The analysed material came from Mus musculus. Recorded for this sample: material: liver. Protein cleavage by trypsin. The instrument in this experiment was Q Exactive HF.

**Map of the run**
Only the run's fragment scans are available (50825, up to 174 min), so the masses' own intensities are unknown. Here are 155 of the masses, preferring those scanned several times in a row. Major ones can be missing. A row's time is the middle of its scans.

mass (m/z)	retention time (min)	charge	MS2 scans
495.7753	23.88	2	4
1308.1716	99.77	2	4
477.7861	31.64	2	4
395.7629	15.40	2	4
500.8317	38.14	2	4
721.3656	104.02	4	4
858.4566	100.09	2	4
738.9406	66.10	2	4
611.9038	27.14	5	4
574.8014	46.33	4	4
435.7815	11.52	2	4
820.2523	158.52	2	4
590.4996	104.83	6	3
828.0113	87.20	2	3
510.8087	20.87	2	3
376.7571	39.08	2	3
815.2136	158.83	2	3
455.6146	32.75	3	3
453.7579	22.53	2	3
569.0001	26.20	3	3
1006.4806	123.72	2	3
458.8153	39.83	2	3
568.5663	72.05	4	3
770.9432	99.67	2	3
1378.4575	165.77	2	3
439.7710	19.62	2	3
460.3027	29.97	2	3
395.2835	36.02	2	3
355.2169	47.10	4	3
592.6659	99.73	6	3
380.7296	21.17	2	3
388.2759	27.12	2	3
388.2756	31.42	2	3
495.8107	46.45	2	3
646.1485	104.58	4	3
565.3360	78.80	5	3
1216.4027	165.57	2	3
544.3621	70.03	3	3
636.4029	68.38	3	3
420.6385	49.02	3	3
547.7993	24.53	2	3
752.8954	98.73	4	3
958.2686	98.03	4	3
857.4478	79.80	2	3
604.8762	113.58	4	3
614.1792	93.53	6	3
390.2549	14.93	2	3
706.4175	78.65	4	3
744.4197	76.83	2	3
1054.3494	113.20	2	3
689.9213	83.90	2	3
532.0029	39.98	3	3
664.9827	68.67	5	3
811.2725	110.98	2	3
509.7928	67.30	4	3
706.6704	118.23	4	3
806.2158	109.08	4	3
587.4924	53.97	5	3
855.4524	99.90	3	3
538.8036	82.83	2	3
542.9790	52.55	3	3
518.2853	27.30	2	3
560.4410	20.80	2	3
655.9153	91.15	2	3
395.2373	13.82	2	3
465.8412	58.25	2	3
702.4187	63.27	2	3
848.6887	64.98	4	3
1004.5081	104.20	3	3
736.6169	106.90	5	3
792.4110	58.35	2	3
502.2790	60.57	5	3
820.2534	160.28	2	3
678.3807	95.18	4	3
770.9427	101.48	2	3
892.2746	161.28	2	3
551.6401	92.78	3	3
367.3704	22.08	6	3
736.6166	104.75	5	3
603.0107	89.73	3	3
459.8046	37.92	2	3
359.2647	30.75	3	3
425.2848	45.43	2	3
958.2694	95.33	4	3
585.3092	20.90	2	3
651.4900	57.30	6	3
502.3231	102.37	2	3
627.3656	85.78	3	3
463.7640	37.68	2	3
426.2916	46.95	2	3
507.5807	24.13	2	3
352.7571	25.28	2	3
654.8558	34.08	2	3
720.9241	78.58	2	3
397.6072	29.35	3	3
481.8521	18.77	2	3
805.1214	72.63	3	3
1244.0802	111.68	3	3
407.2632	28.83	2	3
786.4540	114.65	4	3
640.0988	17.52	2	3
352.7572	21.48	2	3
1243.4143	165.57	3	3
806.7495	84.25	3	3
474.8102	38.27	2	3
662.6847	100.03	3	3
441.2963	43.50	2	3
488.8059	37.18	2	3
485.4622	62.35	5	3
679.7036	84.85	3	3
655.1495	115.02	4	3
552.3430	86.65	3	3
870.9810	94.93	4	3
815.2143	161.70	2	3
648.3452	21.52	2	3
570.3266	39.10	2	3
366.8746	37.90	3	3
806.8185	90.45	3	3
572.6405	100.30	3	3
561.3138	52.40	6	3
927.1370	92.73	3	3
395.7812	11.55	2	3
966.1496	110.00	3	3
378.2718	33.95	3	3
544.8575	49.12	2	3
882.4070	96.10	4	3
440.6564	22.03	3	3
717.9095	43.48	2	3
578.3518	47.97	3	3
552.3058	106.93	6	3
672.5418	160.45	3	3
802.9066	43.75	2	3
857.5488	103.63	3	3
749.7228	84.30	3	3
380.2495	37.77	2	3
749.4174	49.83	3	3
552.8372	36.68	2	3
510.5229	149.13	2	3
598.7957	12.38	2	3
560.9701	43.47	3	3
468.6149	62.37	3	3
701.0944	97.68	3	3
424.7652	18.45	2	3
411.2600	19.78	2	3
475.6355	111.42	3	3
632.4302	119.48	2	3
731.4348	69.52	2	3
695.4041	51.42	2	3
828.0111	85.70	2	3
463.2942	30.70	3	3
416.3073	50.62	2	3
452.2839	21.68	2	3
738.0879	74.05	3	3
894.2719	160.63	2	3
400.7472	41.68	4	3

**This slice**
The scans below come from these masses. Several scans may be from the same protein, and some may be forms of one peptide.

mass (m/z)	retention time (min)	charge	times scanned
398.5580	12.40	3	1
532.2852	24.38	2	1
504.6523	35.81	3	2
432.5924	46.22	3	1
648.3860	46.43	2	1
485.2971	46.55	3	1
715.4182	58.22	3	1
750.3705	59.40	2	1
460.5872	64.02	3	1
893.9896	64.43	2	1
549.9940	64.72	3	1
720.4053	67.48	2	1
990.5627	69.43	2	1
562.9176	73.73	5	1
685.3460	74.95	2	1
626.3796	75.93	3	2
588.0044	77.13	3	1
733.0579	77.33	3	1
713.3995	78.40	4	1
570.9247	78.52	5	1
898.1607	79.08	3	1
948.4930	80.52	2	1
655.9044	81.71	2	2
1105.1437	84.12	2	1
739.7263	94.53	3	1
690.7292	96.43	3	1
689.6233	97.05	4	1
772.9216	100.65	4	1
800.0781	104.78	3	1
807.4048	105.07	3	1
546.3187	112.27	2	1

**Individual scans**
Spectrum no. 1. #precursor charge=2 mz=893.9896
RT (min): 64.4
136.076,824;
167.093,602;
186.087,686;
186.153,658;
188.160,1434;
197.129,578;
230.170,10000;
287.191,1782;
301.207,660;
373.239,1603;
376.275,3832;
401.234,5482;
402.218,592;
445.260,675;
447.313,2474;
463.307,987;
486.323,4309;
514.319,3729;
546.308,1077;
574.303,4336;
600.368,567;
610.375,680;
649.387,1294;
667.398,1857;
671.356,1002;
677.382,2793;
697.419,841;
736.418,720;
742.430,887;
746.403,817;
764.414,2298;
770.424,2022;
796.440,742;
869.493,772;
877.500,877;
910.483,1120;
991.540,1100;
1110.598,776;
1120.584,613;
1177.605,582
Candidates:
  (+229.16)-GNIYSLNEGYAK(+229.16)	99%
What each peak is: 376.275 -> y_1+; 447.313 -> y_2+; 610.375 -> y_3+; 667.398 -> y_4+; 796.440 -> y_5+; 910.483 -> y_6+; 1110.598 -> y_8+; 287.191 -> b_1+; 401.234 -> b_2+; 514.319 -> b_3+; 677.382 -> b_4+; 764.414 -> b_5+; 877.500 -> b_6+; 991.540 -> b_7+; 1120.584 -> b_8+; 1177.605 -> b_9+; 649.387 -> y_4-H2O+; 746.403 -> b_5-H2O+; 373.239 -> a_2+; 486.323 -> a_3+; 736.418 -> a_5+; 136.076 -> immonium Y; 230.170 -> cleaved tag

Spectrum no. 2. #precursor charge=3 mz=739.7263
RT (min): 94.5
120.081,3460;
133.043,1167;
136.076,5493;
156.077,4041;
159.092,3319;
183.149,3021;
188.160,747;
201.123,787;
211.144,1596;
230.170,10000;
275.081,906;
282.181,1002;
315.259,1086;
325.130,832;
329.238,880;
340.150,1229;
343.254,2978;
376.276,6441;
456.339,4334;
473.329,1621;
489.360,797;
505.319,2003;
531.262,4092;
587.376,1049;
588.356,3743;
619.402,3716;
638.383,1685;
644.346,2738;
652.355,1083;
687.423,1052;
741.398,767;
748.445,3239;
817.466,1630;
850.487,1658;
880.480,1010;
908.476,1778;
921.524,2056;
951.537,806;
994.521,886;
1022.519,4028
Candidates:
  (+229.16)-LLYEC(+57.02)NPIAYVM(+15.99)EK(+229.16)	99%
What each peak is: 376.276 -> y_1+; 505.319 -> y_2+; 652.355 -> y_3+; 343.254 -> b_1+; 456.339 -> b_2+; 619.402 -> b_3+; 748.445 -> b_4+; 908.476 -> b_5+; 1022.519 -> b_6+; 588.356 -> y_3-CH4SO+; 687.423 -> y_4-CH4SO+; 850.487 -> y_5-CH4SO+; 921.524 -> y_6-CH4SO+; 315.259 -> a_1+; 880.480 -> a_5+; 994.521 -> a_6+; 282.181 -> internal PIA; 133.043 -> immonium C(cam); 136.076 -> immonium Y; 230.170 -> cleaved tag

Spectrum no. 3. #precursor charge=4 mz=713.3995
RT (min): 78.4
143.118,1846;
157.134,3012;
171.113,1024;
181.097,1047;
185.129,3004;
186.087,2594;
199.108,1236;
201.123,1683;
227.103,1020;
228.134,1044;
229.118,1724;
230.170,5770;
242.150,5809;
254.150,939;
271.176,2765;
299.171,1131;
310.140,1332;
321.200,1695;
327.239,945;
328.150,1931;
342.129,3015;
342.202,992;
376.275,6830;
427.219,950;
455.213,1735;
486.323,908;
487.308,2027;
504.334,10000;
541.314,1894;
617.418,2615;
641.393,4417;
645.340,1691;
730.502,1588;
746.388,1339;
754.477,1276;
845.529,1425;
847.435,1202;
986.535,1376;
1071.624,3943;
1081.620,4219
Candidates:
  AGGLATTGDK(+229.16)DILDIVPTEIHQK(+229.16)	90%
What each peak is: 376.275 -> y_1+; 504.334 -> y_2+; 641.393 -> y_3+; 321.200 -> y_3++; 754.477 -> y_4+; 1081.620 -> y_7+; 541.314 -> y_7++; 186.087 -> b_3+; 299.171 -> b_4+; 486.323 -> y_2-H2O+; 487.308 -> y_2-NH3+; 271.176 -> a_4+; 228.134 -> internal GGL; 242.150 -> internal GLA; 310.140 -> internal PTE-H2O; 328.150 -> internal PTE; 342.202 -> internal DIL; 427.219 -> internal VPTE; 645.340 -> internal GDK(+229.16)D; 230.170 -> cleaved tag

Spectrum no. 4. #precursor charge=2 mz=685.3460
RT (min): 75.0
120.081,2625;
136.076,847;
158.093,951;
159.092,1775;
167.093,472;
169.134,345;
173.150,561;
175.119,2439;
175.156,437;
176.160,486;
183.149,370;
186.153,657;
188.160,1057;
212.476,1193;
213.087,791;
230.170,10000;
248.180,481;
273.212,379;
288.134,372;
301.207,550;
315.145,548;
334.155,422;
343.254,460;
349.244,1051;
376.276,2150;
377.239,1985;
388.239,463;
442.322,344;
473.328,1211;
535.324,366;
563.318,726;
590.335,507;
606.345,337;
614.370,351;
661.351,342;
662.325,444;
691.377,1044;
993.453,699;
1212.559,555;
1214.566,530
Candidates:
  (+229.16)-FWQFGGNER	99%
What each peak is: 175.119 -> y_1+; 993.453 -> y_8+; 377.239 -> b_1+; 563.318 -> b_2+; 691.377 -> b_3+; 158.093 -> y_1-NH3+; 349.244 -> a_1+; 535.324 -> a_2+; 120.081 -> immonium F; 159.092 -> immonium W; 230.170 -> cleaved tag

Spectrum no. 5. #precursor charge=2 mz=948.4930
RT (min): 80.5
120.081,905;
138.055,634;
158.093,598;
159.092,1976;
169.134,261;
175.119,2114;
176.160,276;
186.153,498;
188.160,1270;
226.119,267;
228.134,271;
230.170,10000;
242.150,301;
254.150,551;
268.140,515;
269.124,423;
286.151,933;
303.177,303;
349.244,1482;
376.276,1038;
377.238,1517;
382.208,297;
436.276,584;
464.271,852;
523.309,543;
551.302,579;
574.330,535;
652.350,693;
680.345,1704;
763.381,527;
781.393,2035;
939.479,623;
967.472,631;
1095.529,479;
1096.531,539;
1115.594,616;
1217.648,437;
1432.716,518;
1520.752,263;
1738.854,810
Candidates:
  (+229.16)-FSSETWQNLGTLQR	99%
What each peak is: 175.119 -> y_1+; 303.177 -> y_2+; 574.330 -> y_5+; 1115.594 -> y_9+; 1432.716 -> y_12+; 377.238 -> b_1+; 464.271 -> b_2+; 551.302 -> b_3+; 680.345 -> b_4+; 781.393 -> b_5+; 967.472 -> b_6+; 1095.529 -> b_7+; 158.093 -> y_1-NH3+; 286.151 -> y_2-NH3+; 763.381 -> b_5-H2O+; 349.244 -> a_1+; 436.276 -> a_2+; 523.309 -> a_3+; 652.350 -> a_4+; 939.479 -> a_6+; 228.134 -> internal NL; 242.150 -> internal LQ; 120.081 -> immonium F; 159.092 -> immonium W; 230.170 -> cleaved tag; 1096.531 -> b_7+ iso1

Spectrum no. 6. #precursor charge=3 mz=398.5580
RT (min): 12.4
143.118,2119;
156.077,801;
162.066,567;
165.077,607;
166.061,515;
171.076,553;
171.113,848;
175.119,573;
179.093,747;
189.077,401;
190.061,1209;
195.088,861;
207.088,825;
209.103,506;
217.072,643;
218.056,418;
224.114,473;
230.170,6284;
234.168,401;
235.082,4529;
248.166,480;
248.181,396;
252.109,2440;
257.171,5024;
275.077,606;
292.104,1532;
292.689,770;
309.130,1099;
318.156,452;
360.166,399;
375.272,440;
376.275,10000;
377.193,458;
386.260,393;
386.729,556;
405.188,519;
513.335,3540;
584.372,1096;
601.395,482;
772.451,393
Candidates:
  NHGISTAHK(+229.16)	99%
What each peak is: 376.275 -> y_1+; 513.335 -> y_2+; 257.171 -> y_2++; 584.372 -> y_3+; 292.689 -> y_3++; 772.451 -> y_5+; 386.729 -> y_5++; 252.109 -> b_2+; 309.130 -> b_3+; 235.082 -> b_2-NH3+; 292.104 -> b_3-NH3+; 405.188 -> b_4-NH3+; 224.114 -> a_2+; 143.118 -> internal GI-CO; 171.113 -> internal GI; 195.088 -> internal HG; 209.103 -> internal AH; 230.170 -> cleaved tag

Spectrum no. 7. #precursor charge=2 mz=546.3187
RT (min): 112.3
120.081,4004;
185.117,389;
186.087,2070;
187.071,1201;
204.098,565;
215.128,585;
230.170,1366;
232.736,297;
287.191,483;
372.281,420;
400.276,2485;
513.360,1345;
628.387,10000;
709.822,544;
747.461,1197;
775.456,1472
Candidates:
  (+229.16)-GLLDFLQG	99%
What each peak is: 204.098 -> y_2+; 287.191 -> b_1+; 400.276 -> b_2+; 513.360 -> b_3+; 628.387 -> b_4+; 775.456 -> b_5+; 186.087 -> y_2-H2O+; 187.071 -> y_2-NH3+; 372.281 -> a_2+; 747.461 -> a_5+; 120.081 -> immonium F; 230.170 -> cleaved tag

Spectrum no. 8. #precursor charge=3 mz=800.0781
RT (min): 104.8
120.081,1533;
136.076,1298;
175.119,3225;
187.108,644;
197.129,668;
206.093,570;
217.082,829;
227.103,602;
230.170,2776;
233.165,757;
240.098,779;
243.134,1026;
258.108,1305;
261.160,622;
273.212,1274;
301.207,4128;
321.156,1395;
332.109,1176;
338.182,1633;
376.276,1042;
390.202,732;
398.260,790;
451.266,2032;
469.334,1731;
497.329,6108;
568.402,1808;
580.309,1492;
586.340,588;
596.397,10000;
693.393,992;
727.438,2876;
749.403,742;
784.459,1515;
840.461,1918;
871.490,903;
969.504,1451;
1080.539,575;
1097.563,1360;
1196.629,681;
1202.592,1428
Candidates:
  (+229.16)-APVVMGSSEDVQEFLEIYR	99%
What each peak is: 175.119 -> y_1+; 338.182 -> y_2+; 451.266 -> y_3+; 580.309 -> y_4+; 693.393 -> y_5+; 840.461 -> y_6+; 969.504 -> y_7+; 1097.563 -> y_8+; 1196.629 -> y_9+; 301.207 -> b_1+; 398.260 -> b_2+; 497.329 -> b_3+; 596.397 -> b_4+; 727.438 -> b_5+; 784.459 -> b_6+; 871.490 -> b_7+; 1202.592 -> b_10+; 321.156 -> y_2-NH3+; 1080.539 -> y_8-NH3+; 273.212 -> a_1+; 469.334 -> a_3+; 568.402 -> a_4+; 197.129 -> internal PV; 217.082 -> internal SE; 233.165 -> internal FL-CO; 240.098 -> internal QE-H2O; 243.134 -> internal LE; 258.108 -> internal QE; 261.160 -> internal FL; 332.109 -> internal SED; 390.202 -> internal EFL; 120.081 -> immonium F; 136.076 -> immonium Y; 230.170 -> cleaved tag

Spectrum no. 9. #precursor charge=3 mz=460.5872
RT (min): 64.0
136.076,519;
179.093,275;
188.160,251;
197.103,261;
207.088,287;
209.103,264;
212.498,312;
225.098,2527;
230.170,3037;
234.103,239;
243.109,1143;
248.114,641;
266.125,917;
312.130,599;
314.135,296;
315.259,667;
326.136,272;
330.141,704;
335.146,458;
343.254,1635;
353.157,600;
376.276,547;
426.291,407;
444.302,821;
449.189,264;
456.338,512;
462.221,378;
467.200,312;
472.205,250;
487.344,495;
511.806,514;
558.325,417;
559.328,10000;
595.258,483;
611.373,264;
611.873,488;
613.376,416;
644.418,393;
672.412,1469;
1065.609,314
Candidates:
  (+229.16)-ITDLQNYQR	80%
What each peak is: 343.254 -> b_1+; 444.302 -> b_2+; 559.328 -> b_3+; 672.412 -> b_4+; 426.291 -> b_2-H2O+; 315.259 -> a_1+; 644.418 -> a_4+; 243.109 -> internal QN; 136.076 -> immonium Y; 230.170 -> cleaved tag

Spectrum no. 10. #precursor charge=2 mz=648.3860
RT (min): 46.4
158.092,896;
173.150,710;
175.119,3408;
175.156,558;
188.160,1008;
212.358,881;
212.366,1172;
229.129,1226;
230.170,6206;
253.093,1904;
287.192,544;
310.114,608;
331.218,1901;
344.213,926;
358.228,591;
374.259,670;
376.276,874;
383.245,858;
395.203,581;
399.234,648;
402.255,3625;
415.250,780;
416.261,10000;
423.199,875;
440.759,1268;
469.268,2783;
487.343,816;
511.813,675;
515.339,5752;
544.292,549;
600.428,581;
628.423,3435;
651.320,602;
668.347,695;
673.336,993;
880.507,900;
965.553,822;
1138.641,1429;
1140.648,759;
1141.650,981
Candidates:
  (+229.16)-TALIHDGLAR	99%
What each peak is: 175.119 -> y_1+; 416.261 -> y_4+; 668.347 -> y_6+; 965.553 -> y_9+; 331.218 -> b_1+; 402.255 -> b_2+; 515.339 -> b_3+; 628.423 -> b_4+; 383.245 -> b_5++; 880.507 -> b_6+; 440.759 -> b_6++; 469.268 -> b_7++; 158.092 -> y_1-NH3+; 229.129 -> y_2-NH3+; 399.234 -> y_4-NH3+; 651.320 -> y_6-NH3+; 374.259 -> a_2+; 487.343 -> a_3+; 600.428 -> a_4+; 253.093 -> internal HD; 310.114 -> internal HDG; 423.199 -> internal IHDG; 230.170 -> cleaved tag

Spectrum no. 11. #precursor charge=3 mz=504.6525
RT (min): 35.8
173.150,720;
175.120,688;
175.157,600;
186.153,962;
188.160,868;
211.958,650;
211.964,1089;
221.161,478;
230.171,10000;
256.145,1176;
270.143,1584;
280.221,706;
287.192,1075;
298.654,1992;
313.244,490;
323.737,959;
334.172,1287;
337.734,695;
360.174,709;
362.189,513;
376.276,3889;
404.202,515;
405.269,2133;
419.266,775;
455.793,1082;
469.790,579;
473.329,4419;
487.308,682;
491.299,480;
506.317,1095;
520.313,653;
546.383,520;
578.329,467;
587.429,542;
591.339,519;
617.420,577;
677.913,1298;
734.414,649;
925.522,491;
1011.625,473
Candidates:
  (+229.16)-K(+229.16)SYTTPK(+229.16)	99%
What each peak is: 376.276 -> y_1+; 473.329 -> y_2+; 925.522 -> y_6+; 587.429 -> b_1+; 337.734 -> b_2++; 419.266 -> b_3++; 469.790 -> b_4++; 520.313 -> b_5++; 230.171 -> cleaved tag

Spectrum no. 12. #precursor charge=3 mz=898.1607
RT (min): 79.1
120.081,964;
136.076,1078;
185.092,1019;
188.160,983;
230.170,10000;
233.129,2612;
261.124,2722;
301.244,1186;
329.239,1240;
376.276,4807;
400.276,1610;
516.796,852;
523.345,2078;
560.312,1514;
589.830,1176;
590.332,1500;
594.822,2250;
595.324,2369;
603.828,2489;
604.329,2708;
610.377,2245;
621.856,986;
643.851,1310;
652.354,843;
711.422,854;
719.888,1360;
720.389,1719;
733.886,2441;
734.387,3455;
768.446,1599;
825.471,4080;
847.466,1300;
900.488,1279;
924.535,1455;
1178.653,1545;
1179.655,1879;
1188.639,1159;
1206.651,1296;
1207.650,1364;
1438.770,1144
Candidates:
  (+229.16)-FRPSFPASSPYVTTVGGTSFK(+229.16) selected as M+1	90%
What each peak is: 376.276 -> y_1+; 523.345 -> y_2+; 610.377 -> y_3+; 711.422 -> y_4+; 768.446 -> y_5+; 825.471 -> y_6+; 924.535 -> y_7+; 516.796 -> b_7++; 560.312 -> b_8++; 1206.651 -> b_9+; 603.828 -> b_9++; 652.354 -> b_10++; 733.886 -> b_11++; 847.466 -> b_5-NH3+; 1188.639 -> b_9-H2O+; 594.822 -> b_9-H2O++; 1178.653 -> a_9+; 185.092 -> internal PS; 233.129 -> internal PY-CO; 261.124 -> internal PY; 120.081 -> immonium F; 136.076 -> immonium Y; 230.170 -> cleaved tag; 595.324 -> b_9-H2O++ iso1; 604.329 -> b_9++ iso1; 734.387 -> b_11++ iso1; 1179.655 -> a_9+ iso1; 1207.650 -> b_9+ iso1

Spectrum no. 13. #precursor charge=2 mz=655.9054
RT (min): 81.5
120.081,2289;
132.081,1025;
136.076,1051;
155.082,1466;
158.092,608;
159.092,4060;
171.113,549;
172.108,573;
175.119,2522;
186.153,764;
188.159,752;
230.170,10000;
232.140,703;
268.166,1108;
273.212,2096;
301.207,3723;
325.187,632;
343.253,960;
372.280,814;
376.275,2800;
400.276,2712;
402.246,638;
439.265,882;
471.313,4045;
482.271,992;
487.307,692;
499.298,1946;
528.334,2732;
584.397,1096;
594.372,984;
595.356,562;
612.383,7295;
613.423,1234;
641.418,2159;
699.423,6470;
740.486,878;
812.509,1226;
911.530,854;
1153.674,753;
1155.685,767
Candidates:
  (+229.16)-AVAIDLPGLGR	99%
What each peak is: 175.119 -> y_1+; 232.140 -> y_2+; 402.246 -> y_4+; 499.298 -> y_5+; 612.383 -> y_6+; 911.530 -> y_9+; 301.207 -> b_1+; 400.276 -> b_2+; 471.313 -> b_3+; 584.397 -> b_4+; 699.423 -> b_5+; 812.509 -> b_6+; 158.092 -> y_1-NH3+; 482.271 -> y_5-NH3+; 595.356 -> y_6-NH3+; 273.212 -> a_1+; 372.280 -> a_2+; 155.082 -> internal PG; 171.113 -> internal VA; 268.166 -> internal LPG; 325.187 -> internal PGLG; 230.170 -> cleaved tag

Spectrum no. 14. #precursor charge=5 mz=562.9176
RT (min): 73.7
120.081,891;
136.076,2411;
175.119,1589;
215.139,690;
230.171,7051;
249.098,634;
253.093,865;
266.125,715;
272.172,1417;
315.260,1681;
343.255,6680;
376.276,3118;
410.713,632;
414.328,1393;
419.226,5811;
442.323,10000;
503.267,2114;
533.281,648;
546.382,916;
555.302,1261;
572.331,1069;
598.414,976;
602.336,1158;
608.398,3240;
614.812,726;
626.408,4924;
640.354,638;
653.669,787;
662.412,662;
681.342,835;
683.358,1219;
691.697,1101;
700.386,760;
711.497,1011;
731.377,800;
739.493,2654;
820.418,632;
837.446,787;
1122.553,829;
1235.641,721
Candidates:
  (+229.16)-LVPSLLEDK(+229.16)EYLDHQSGRPR	99%
What each peak is: 175.119 -> y_1+; 272.172 -> y_2+; 572.331 -> y_5+; 700.386 -> y_6+; 837.446 -> y_7+; 419.226 -> y_7++; 533.281 -> y_9++; 614.812 -> y_10++; 653.669 -> y_14+++; 343.255 -> b_1+; 442.323 -> b_2+; 626.408 -> b_4+; 739.493 -> b_5+; 555.302 -> y_5-NH3+; 683.358 -> y_6-NH3+; 820.418 -> y_7-NH3+; 410.713 -> y_7-NH3++; 608.398 -> b_4-H2O+; 315.260 -> a_1+; 414.328 -> a_2+; 598.414 -> a_4+; 711.497 -> a_5+; 253.093 -> internal DH; 266.125 -> internal HQ; 602.336 -> internal EDK(+229.16); 731.377 -> internal EDK(+229.16)E; 136.076 -> immonium Y; 230.171 -> cleaved tag

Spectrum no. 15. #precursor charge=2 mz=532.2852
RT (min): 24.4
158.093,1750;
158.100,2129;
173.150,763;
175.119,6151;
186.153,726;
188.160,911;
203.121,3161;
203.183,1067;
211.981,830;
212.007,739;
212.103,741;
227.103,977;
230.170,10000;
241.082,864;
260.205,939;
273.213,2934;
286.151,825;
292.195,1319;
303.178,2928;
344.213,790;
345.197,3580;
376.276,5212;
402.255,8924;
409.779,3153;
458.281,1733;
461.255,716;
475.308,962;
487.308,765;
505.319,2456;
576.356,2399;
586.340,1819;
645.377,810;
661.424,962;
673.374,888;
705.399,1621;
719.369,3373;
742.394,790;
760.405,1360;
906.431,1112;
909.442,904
Candidates:
  (+229.16)-DLQSSER	99%
What each peak is: 175.119 -> y_1+; 719.369 -> y_6+; 345.197 -> b_1+; 458.281 -> b_2+; 586.340 -> b_3+; 673.374 -> b_4+; 760.405 -> b_5+; 158.093 -> y_1-NH3+; 286.151 -> y_2-H2O+; 742.394 -> b_5-H2O+; 645.377 -> a_4+; 230.170 -> cleaved tag

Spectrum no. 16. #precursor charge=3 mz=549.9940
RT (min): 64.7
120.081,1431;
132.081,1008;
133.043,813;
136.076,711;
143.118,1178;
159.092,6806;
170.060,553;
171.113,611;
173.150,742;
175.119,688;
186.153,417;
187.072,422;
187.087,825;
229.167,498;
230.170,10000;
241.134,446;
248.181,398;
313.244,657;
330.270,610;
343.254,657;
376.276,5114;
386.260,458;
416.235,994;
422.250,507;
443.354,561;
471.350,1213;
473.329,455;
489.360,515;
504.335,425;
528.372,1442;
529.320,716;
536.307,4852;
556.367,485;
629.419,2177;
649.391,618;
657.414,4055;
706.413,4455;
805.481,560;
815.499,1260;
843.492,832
Candidates:
  K(+229.16)LGEWVGLC(+57.02)K(+229.16)	95%
What each peak is: 376.276 -> y_1+; 536.307 -> y_2+; 649.391 -> y_3+; 706.413 -> y_4+; 805.481 -> y_5+; 471.350 -> b_2+; 528.372 -> b_3+; 657.414 -> b_4+; 843.492 -> b_5+; 422.250 -> b_5++; 330.270 -> a_1+; 443.354 -> a_2+; 629.419 -> a_4+; 815.499 -> a_5+; 143.118 -> internal LG-CO; 171.113 -> internal LG; 187.072 -> internal GE; 133.043 -> immonium C(cam); 159.092 -> immonium W; 230.170 -> cleaved tag

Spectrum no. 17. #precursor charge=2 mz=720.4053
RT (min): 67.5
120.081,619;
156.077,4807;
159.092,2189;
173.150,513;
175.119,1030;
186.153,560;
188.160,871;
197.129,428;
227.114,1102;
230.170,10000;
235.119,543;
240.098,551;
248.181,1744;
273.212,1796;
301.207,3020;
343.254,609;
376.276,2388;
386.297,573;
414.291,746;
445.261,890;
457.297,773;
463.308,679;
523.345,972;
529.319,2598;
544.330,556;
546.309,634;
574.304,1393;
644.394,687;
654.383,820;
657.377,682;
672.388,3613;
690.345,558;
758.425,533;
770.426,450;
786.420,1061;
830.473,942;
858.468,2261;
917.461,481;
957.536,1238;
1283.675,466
Candidates:
  (+229.16)-AIDQEMFK(+229.16)	99%
What each peak is: 376.276 -> y_1+; 523.345 -> y_2+; 654.383 -> y_3+; 301.207 -> b_1+; 414.291 -> b_2+; 529.319 -> b_3+; 657.377 -> b_4+; 786.420 -> b_5+; 917.461 -> b_6+; 273.212 -> a_1+; 386.297 -> a_2+; 758.425 -> a_5+; 120.081 -> immonium F; 230.170 -> cleaved tag

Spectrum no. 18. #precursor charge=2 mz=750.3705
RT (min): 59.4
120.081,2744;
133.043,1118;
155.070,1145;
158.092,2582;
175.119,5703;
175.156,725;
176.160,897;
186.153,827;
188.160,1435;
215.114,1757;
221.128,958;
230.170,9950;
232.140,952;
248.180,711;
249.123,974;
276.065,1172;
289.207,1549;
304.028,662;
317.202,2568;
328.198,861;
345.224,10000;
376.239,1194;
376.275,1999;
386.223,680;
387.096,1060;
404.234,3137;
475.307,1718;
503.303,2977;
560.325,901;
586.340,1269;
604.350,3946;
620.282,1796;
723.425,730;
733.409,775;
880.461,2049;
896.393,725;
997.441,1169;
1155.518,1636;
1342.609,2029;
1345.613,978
Candidates:
  (+229.16)-SSVTFEC(+57.02)DLGR	99%
What each peak is: 175.119 -> y_1+; 232.140 -> y_2+; 345.224 -> y_3+; 620.282 -> y_5+; 896.393 -> y_7+; 997.441 -> y_8+; 317.202 -> b_1+; 404.234 -> b_2+; 503.303 -> b_3+; 604.350 -> b_4+; 880.461 -> b_6+; 1155.518 -> b_8+; 158.092 -> y_1-NH3+; 215.114 -> y_2-NH3+; 328.198 -> y_3-NH3+; 386.223 -> b_2-H2O+; 586.340 -> b_4-H2O+; 733.409 -> b_5-H2O+; 289.207 -> a_1+; 376.239 -> a_2+; 475.307 -> a_3+; 221.128 -> internal TF-CO; 249.123 -> internal TF; 276.065 -> internal C(+57.02)D; 120.081 -> immonium F; 133.043 -> immonium C(cam); 230.170 -> cleaved tag

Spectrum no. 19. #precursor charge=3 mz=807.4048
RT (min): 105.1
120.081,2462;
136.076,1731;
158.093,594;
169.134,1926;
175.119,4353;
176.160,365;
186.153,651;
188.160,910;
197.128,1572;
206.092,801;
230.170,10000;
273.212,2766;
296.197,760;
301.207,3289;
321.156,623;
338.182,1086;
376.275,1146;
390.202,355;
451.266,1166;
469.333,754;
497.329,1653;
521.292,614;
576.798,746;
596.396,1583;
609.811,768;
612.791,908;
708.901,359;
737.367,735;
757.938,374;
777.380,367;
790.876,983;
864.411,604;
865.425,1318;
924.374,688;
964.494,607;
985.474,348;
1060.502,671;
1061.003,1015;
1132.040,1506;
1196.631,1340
Candidates:
  (+229.16)-APVVMGSSEDVQEFLEIYR with a sodium ion in place of a proton (+21.982 Da); the site is not settled	40%
What each peak is: 175.119 -> y_1+; 338.182 -> y_2+; 451.266 -> y_3+; 1196.631 -> y_9+; 1060.502 -> y_18++; 301.207 -> b_1+; 497.329 -> b_3+; 596.396 -> b_4+; 158.093 -> y_1-NH3+; 321.156 -> y_2-NH3+; 273.212 -> a_1+; 469.333 -> a_3+; 169.134 -> internal PV-CO; 197.128 -> internal PV; 296.197 -> internal PVV; 390.202 -> internal EFL; 120.081 -> immonium F; 136.076 -> immonium Y; 230.170 -> cleaved tag; 1061.003 -> y_18++ iso1

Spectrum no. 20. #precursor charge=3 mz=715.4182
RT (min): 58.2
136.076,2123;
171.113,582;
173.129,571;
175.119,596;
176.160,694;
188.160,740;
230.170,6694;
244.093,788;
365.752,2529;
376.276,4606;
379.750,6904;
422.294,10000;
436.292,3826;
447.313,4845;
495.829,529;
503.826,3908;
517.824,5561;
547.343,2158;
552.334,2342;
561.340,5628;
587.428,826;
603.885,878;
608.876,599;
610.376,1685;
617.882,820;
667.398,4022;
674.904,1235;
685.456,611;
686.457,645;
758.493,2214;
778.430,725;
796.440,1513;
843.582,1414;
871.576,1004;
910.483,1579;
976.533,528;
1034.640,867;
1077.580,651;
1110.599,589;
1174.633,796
Compared with scan 1, this peptide measures about 357.27 Da heavier. Recurring here: that scan's y_1+, y_2+, y_3+, y_4+, y_5+, y_6+ and y_8+. Moved by the same mass: scan 1's b_2+ to 758.493 (b_3+ here), b_3+ to 871.576 (b_4+ here), b_4+ to 1034.640 (b_5+ here).
Candidates:
  (+229.16)-K(+229.16)GNIYSLNEGYAK(+229.16)	99%
What each peak is: 376.276 -> y_1+; 447.313 -> y_2+; 610.376 -> y_3+; 667.398 -> y_4+; 796.440 -> y_5+; 910.483 -> y_6+; 1110.599 -> y_8+; 587.428 -> b_1+; 758.493 -> b_3+; 379.750 -> b_3++; 871.576 -> b_4+; 436.292 -> b_4++; 1034.640 -> b_5+; 517.824 -> b_5++; 561.340 -> b_6++; 617.882 -> b_7++; 674.904 -> b_8++; 778.430 -> y_5-H2O+; 552.334 -> b_6-H2O++; 608.876 -> b_7-H2O++; 843.582 -> a_4+; 244.093 -> internal NE; 136.076 -> immonium Y; 230.170 -> cleaved tag

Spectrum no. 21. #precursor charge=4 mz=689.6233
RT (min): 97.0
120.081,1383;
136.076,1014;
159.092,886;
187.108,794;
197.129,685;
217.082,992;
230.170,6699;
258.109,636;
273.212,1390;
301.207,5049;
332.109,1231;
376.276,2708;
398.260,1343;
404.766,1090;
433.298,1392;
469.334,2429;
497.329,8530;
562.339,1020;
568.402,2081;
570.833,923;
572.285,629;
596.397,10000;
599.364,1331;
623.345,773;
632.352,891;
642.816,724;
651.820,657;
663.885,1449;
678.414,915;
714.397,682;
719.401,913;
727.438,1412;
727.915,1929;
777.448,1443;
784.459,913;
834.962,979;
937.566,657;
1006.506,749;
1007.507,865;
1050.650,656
Compared with scan 8, the neutral mass is about 357.25 Da heavier. Shared peaks include that scan's b_1+, b_2+, b_3+, b_4+, b_5+ and b_6+. Shifted by that mass: scan 8's y_4+ to 937.566 (y_5+ here), y_5+ to 1050.650 (y_6+ here).
Candidates:
  (+229.16)-APVVMGSSEDVQEFLEIYRK(+229.16)	99%
What each peak is: 376.276 -> y_1+; 404.766 -> y_4++; 937.566 -> y_5+; 1050.650 -> y_6+; 599.364 -> y_7++; 663.885 -> y_8++; 727.915 -> y_9++; 777.448 -> y_10++; 834.962 -> y_11++; 301.207 -> b_1+; 398.260 -> b_2+; 497.329 -> b_3+; 596.397 -> b_4+; 727.438 -> b_5+; 784.459 -> b_6+; 678.414 -> y_3-NH3+; 719.401 -> y_9-NH3++; 1006.506 -> y_15-NH3++; 273.212 -> a_1+; 469.334 -> a_3+; 568.402 -> a_4+; 197.129 -> internal PV; 217.082 -> internal SE; 258.109 -> internal QE; 332.109 -> internal SED; 120.081 -> immonium F; 136.076 -> immonium Y; 230.170 -> cleaved tag

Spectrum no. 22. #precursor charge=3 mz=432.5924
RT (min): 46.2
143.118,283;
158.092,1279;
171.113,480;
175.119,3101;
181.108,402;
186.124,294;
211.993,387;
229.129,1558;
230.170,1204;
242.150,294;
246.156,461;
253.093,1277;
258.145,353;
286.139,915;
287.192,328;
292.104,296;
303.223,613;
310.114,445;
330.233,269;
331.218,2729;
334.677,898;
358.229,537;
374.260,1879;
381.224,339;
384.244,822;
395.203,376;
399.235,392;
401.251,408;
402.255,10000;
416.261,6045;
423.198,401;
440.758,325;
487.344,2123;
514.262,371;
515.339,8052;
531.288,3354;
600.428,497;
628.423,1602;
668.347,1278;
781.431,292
The same neutral mass as scan 10, in a different charge state and at about the same time. Recurring here: scan 10's b_1+, b_2+, b_3+, b_4+, b_6++, y_1+, y_4+ and y_6+.
Candidates:
  (+229.16)-TALIHDGLAR	99%
What each peak is: 175.119 -> y_1+; 246.156 -> y_2+; 416.261 -> y_4+; 531.288 -> y_5+; 668.347 -> y_6+; 334.677 -> y_6++; 781.431 -> y_7+; 331.218 -> b_1+; 402.255 -> b_2+; 515.339 -> b_3+; 628.423 -> b_4+; 440.758 -> b_6++; 158.092 -> y_1-NH3+; 229.129 -> y_2-NH3+; 399.235 -> y_4-NH3+; 514.262 -> y_5-NH3+; 384.244 -> b_2-H2O+; 303.223 -> a_1+; 374.260 -> a_2+; 487.344 -> a_3+; 600.428 -> a_4+; 143.118 -> internal GL-CO; 171.113 -> internal GL; 242.150 -> internal GLA; 253.093 -> internal HD; 286.139 -> internal DGL; 310.114 -> internal HDG; 423.198 -> internal IHDG; 230.170 -> cleaved tag

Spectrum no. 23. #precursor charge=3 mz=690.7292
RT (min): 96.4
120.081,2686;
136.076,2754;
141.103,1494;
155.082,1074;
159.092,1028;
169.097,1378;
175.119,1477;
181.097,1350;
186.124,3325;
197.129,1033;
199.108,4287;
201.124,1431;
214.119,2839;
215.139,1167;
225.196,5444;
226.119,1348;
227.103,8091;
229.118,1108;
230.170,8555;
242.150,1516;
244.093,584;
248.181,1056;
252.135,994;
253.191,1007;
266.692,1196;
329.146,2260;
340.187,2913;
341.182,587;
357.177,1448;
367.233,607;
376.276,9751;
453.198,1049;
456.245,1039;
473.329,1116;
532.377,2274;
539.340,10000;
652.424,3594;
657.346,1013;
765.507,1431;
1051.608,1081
Candidates:
  NVDLQVLAPEPELLYK(+229.16)	90%
What each peak is: 376.276 -> y_1+; 539.340 -> y_2+; 652.424 -> y_3+; 765.507 -> y_4+; 214.119 -> b_2+; 329.146 -> b_3+; 186.124 -> a_2+; 340.187 -> internal PEL; 357.177 -> internal DLQ; 453.198 -> internal PEPE; 456.245 -> internal VDLQ; 136.076 -> immonium Y; 230.170 -> cleaved tag

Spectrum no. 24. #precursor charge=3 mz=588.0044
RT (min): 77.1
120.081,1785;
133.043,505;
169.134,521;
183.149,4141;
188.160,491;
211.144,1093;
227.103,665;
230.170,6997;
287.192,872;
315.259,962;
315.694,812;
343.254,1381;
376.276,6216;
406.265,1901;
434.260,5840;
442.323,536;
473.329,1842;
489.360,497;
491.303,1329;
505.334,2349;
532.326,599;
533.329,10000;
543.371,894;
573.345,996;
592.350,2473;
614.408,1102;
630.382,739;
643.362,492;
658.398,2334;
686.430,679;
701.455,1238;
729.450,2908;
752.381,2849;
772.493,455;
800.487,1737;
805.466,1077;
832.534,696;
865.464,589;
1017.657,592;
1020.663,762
Candidates:
  (+229.16)-GFVPVAPIC(+57.02)TDK(+229.16)	99%
What each peak is: 376.276 -> y_1+; 491.303 -> y_2+; 592.350 -> y_3+; 752.381 -> y_4+; 865.464 -> y_5+; 287.192 -> b_1+; 434.260 -> b_2+; 533.329 -> b_3+; 630.382 -> b_4+; 729.450 -> b_5+; 800.487 -> b_6+; 406.265 -> a_2+; 505.334 -> a_3+; 701.455 -> a_5+; 772.493 -> a_6+; 183.149 -> internal PI-CO; 211.144 -> internal PI; 120.081 -> immonium F; 133.043 -> immonium C(cam); 230.170 -> cleaved tag

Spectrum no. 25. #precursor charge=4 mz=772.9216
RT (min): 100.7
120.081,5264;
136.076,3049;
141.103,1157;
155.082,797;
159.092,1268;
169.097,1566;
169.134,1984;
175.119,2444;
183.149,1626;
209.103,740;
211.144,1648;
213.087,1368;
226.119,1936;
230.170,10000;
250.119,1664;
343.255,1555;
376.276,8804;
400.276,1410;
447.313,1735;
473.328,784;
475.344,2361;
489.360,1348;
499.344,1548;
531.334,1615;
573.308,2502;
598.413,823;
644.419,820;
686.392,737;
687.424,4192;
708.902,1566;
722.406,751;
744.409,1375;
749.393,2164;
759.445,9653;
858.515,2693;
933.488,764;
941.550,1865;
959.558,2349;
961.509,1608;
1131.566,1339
Candidates:
  (+229.16)-LSTLDVTHAPLVDK(+229.16)FWQFGGNER	90%
What each peak is: 175.119 -> y_1+; 749.393 -> y_10++; 961.509 -> y_14++; 343.255 -> b_1+; 531.334 -> b_3+; 644.419 -> b_4+; 759.445 -> b_5+; 858.515 -> b_6+; 959.558 -> b_7+; 941.550 -> b_7-H2O+; 120.081 -> immonium F; 159.092 -> immonium W; 230.170 -> cleaved tag

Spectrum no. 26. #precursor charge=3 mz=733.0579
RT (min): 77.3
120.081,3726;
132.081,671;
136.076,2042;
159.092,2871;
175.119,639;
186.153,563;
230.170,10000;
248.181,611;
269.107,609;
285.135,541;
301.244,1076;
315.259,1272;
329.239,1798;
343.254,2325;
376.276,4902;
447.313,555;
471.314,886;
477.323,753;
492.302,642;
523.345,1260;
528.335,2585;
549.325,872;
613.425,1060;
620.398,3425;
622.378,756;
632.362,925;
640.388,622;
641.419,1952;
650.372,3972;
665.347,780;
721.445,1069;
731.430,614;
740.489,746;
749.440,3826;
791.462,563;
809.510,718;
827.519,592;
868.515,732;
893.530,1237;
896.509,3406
Candidates:
  (+229.16)-VYGTVFHMNQGNPFK(+229.16)	99%
What each peak is: 376.276 -> y_1+; 523.345 -> y_2+; 620.398 -> y_3+; 791.462 -> y_5+; 329.239 -> b_1+; 492.302 -> b_2+; 549.325 -> b_3+; 650.372 -> b_4+; 749.440 -> b_5+; 896.509 -> b_6+; 632.362 -> b_4-H2O+; 731.430 -> b_5-H2O+; 301.244 -> a_1+; 622.378 -> a_4+; 721.445 -> a_5+; 868.515 -> a_6+; 269.107 -> internal HM; 285.135 -> internal FH; 120.081 -> immonium F; 136.076 -> immonium Y; 230.170 -> cleaved tag

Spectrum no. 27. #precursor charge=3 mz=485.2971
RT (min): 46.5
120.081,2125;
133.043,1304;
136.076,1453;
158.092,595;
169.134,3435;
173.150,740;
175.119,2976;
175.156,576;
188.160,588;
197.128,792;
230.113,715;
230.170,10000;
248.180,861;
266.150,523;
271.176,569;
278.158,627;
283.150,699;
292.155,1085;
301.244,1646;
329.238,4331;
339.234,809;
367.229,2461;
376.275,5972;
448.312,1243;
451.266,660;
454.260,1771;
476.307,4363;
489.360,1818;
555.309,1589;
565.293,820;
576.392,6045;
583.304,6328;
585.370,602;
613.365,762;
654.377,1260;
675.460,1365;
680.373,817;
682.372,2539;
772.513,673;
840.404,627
Candidates:
  (+229.16)-HSEVPVSLK(+229.16)	99%
What each peak is: 376.275 -> y_1+; 489.360 -> y_2+; 576.392 -> y_3+; 675.460 -> y_4+; 772.513 -> y_5+; 367.229 -> b_1+; 454.260 -> b_2+; 583.304 -> b_3+; 292.155 -> b_3++; 682.372 -> b_4+; 565.293 -> b_3-H2O+; 283.150 -> b_3-H2O++; 339.234 -> a_1+; 555.309 -> a_3+; 654.377 -> a_4+; 169.134 -> internal VP-CO; 197.128 -> internal VP; 230.170 -> cleaved tag

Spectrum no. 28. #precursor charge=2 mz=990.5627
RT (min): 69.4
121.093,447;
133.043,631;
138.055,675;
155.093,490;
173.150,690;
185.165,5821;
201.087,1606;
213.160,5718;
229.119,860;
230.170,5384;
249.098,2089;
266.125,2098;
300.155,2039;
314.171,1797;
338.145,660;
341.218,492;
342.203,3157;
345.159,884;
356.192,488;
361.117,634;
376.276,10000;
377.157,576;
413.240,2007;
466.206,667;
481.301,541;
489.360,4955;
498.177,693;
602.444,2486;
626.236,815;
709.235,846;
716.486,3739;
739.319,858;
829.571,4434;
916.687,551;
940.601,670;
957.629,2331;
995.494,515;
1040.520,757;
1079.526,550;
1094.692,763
Candidates:
  LVEALC(+57.02)AEHQINLIK(+229.16)	99%
What each peak is: 376.276 -> y_1+; 489.360 -> y_2+; 602.444 -> y_3+; 716.486 -> y_4+; 829.571 -> y_5+; 957.629 -> y_6+; 1094.692 -> y_7+; 213.160 -> b_2+; 342.203 -> b_3+; 413.240 -> b_4+; 940.601 -> y_6-NH3+; 185.165 -> a_2+; 201.087 -> internal EA; 229.119 -> internal VE; 266.125 -> internal HQ; 300.155 -> internal VEA; 314.171 -> internal EAL; 338.145 -> internal AEH; 341.218 -> internal INL; 345.159 -> internal ALC(+57.02); 356.192 -> internal QIN; 361.117 -> internal C(+57.02)AE; 466.206 -> internal AEHQ; 498.177 -> internal C(+57.02)AEH; 133.043 -> immonium C(cam); 230.170 -> cleaved tag

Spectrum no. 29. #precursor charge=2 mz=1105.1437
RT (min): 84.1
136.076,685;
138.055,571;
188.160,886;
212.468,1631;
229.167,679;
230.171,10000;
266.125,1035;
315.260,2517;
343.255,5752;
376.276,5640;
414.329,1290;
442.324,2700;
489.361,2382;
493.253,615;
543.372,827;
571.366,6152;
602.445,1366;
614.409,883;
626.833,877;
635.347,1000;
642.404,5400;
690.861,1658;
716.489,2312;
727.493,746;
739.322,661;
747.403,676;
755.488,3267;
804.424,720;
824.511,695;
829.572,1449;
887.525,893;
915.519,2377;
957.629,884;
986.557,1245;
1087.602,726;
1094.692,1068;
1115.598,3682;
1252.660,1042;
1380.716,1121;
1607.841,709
Compared with scan 28, the neutral mass is about 229.16 Da heavier. Recurring here: that scan's y_1+, y_2+, y_3+, y_4+, y_5+, y_6+ and y_7+. Shifted by that mass: scan 28's b_2+ to 442.324, b_3+ to 571.366, b_4+ to 642.404.
Candidates:
  (+229.16)-LVEALC(+57.02)AEHQINLIK(+229.16)	99%
What each peak is: 376.276 -> y_1+; 489.361 -> y_2+; 602.445 -> y_3+; 716.489 -> y_4+; 829.572 -> y_5+; 957.629 -> y_6+; 1094.692 -> y_7+; 343.255 -> b_1+; 442.324 -> b_2+; 571.366 -> b_3+; 642.404 -> b_4+; 755.488 -> b_5+; 915.519 -> b_6+; 986.557 -> b_7+; 1115.598 -> b_8+; 1252.660 -> b_9+; 626.833 -> b_9++; 1380.716 -> b_10+; 690.861 -> b_10++; 747.403 -> b_11++; 1607.841 -> b_12+; 804.424 -> b_12++; 315.260 -> a_1+; 414.329 -> a_2+; 543.372 -> a_3+; 614.409 -> a_4+; 727.493 -> a_5+; 887.525 -> a_6+; 1087.602 -> a_8+; 266.125 -> internal HQ; 493.253 -> internal HQIN; 230.171 -> cleaved tag

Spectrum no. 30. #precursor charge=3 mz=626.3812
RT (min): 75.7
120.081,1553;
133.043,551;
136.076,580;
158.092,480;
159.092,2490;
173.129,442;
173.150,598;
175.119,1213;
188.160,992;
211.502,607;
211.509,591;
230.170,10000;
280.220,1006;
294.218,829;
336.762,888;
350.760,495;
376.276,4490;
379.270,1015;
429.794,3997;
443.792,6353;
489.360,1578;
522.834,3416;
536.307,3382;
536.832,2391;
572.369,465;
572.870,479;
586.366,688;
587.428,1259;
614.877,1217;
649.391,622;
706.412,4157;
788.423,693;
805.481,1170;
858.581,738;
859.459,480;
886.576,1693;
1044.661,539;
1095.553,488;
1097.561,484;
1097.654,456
Relative to scan 16, the neutral mass is about 229.16 Da heavier. Shared peaks include that scan's y_1+, y_2+, y_3+, y_4+ and y_5+. Shifted by that mass, divided by the ion's charge: scan 16's b_4+ to 886.576, b_5++ to 536.832.
Candidates:
  (+229.16)-K(+229.16)LGEWVGLC(+57.02)K(+229.16)	99%
What each peak is: 376.276 -> y_1+; 536.307 -> y_2+; 649.391 -> y_3+; 706.412 -> y_4+; 805.481 -> y_5+; 587.428 -> b_1+; 294.218 -> b_1++; 350.760 -> b_2++; 379.270 -> b_3++; 886.576 -> b_4+; 443.792 -> b_4++; 536.832 -> b_5++; 586.366 -> b_6++; 614.877 -> b_7++; 858.581 -> a_4+; 133.043 -> immonium C(cam); 159.092 -> immonium W; 230.170 -> cleaved tag

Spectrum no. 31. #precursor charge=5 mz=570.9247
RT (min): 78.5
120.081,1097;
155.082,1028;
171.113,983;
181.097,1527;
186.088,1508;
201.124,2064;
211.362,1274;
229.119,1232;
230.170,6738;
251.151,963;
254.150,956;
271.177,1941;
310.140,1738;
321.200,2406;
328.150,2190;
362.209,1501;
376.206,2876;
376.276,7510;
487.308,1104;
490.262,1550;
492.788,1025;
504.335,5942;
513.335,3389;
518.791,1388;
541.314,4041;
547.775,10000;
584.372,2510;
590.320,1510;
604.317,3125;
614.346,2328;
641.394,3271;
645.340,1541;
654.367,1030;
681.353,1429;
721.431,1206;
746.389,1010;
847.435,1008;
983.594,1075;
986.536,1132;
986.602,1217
The same neutral mass as scan 3, in a different charge state and at about the same time. Shared peaks include scan 3's b_3+, y_1+, y_2+, y_3+, y_3++ and y_7++.
Candidates:
  AGGLATTGDK(+229.16)DILDIVPTEIHQK(+229.16)	90%
What each peak is: 376.276 -> y_1+; 504.335 -> y_2+; 641.394 -> y_3+; 321.200 -> y_3++; 492.788 -> y_6++; 541.314 -> y_7++; 186.088 -> b_3+; 487.308 -> y_2-NH3+; 310.140 -> internal PTE-H2O; 328.150 -> internal PTE; 645.340 -> internal GDK(+229.16)D; 230.170 -> cleaved tag

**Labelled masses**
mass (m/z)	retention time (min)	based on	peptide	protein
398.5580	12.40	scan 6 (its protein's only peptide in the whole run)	NHGISTAHK(+229.16)	Acp1 (rests on one peptide)
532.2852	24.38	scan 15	(+229.16)-DLQSSER	Srrm2
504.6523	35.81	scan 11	(+229.16)-K(+229.16)SYTTPK(+229.16)	Rps27a
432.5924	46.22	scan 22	(+229.16)-TALIHDGLAR	Rps12
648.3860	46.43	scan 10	(+229.16)-TALIHDGLAR	Rps12
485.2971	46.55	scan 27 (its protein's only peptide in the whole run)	(+229.16)-HSEVPVSLK(+229.16)	Sptbn1 (rests on one peptide)
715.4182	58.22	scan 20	(+229.16)-K(+229.16)GNIYSLNEGYAK(+229.16)	Fbp1
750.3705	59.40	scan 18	(+229.16)-SSVTFEC(+57.02)DLGR	Pigr
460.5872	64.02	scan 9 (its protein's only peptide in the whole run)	(+229.16)-ITDLQNYQR (uncertain)	Ttll7, if the peptide is right (rests on one peptide)
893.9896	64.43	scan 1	(+229.16)-GNIYSLNEGYAK(+229.16)	Fbp1
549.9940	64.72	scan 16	K(+229.16)LGEWVGLC(+57.02)K(+229.16)	Rps12
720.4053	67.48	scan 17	(+229.16)-AIDQEMFK(+229.16)	Gm4952
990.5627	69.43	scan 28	LVEALC(+57.02)AEHQINLIK(+229.16)	Rps12
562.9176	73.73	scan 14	(+229.16)-LVPSLLEDK(+229.16)EYLDHQSGRPR	Gm4952
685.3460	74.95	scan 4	(+229.16)-FWQFGGNER	Gm4952
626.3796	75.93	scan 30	(+229.16)-K(+229.16)LGEWVGLC(+57.02)K(+229.16)	Rps12
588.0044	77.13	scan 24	(+229.16)-GFVPVAPIC(+57.02)TDK(+229.16)	Abhd14b
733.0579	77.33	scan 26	(+229.16)-VYGTVFHMNQGNPFK(+229.16)	Gm4952
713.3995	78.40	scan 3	AGGLATTGDK(+229.16)DILDIVPTEIHQK(+229.16)	Fbp1
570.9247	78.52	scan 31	AGGLATTGDK(+229.16)DILDIVPTEIHQK(+229.16)	Fbp1
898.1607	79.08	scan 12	(+229.16)-FRPSFPASSPYVTTVGGTSFK(+229.16) selected as M+1	Tpp1
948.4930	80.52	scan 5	(+229.16)-FSSETWQNLGTLQR	Abhd14b
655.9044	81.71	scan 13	(+229.16)-AVAIDLPGLGR	Abhd14b
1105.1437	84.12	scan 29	(+229.16)-LVEALC(+57.02)AEHQINLIK(+229.16)	Rps12
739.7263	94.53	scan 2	(+229.16)-LLYEC(+57.02)NPIAYVM(+15.99)EK(+229.16)	Fbp1
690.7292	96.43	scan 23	NVDLQVLAPEPELLYK(+229.16)	Pigr
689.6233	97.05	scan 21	(+229.16)-APVVMGSSEDVQEFLEIYRK(+229.16)	Fbp1
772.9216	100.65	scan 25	(+229.16)-LSTLDVTHAPLVDK(+229.16)FWQFGGNER	Gm4952
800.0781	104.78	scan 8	(+229.16)-APVVMGSSEDVQEFLEIYR	Fbp1
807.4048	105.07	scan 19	(+229.16)-APVVMGSSEDVQEFLEIYR with a sodium ion in place of a proton (+21.982 Da) (unlocalised) (only a guess)	Fbp1, if the peptide is right
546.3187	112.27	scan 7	(+229.16)-GLLDFLQG	Abhd14b

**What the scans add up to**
- Scans 1, 2, 3, 8, 20, 21 and 31: 6 peptides of Fructose-1,6-bisphosphatase 1 (Fbp1, Q9QXD6). These scans cover residues 206-218 and 278-334 of its 338 residues. Scan 19 may belong here too.
- Scans 4, 14, 17, 25 and 26: 5 peptides of Glycine N-acyltransferase-like protein (Gm4952, Q5FW57). These scans cover residues 27-41 and 142-192 of its 296 residues.
- Scans 5, 7, 13 and 24: 4 peptides of Putative protein-lysine deacylase ABHD14B (Abhd14b, Q8VCR7). These scans cover residues 43-56, 64-74, 130-141 and 201-208 of its 210 residues.
- Scans 10, 16, 22, 28, 29 and 30: 3 peptides of Small ribosomal subunit protein eS12 (Rps12, P63323). These scans cover residues 24-33, 64-78 and 84-93 of its 132 residues.
- Scans 18 and 23: 2 peptides of Polymeric immunoglobulin receptor (Pigr, O70570). These scans cover residues 232-247 and 251-261 of its 771 residues.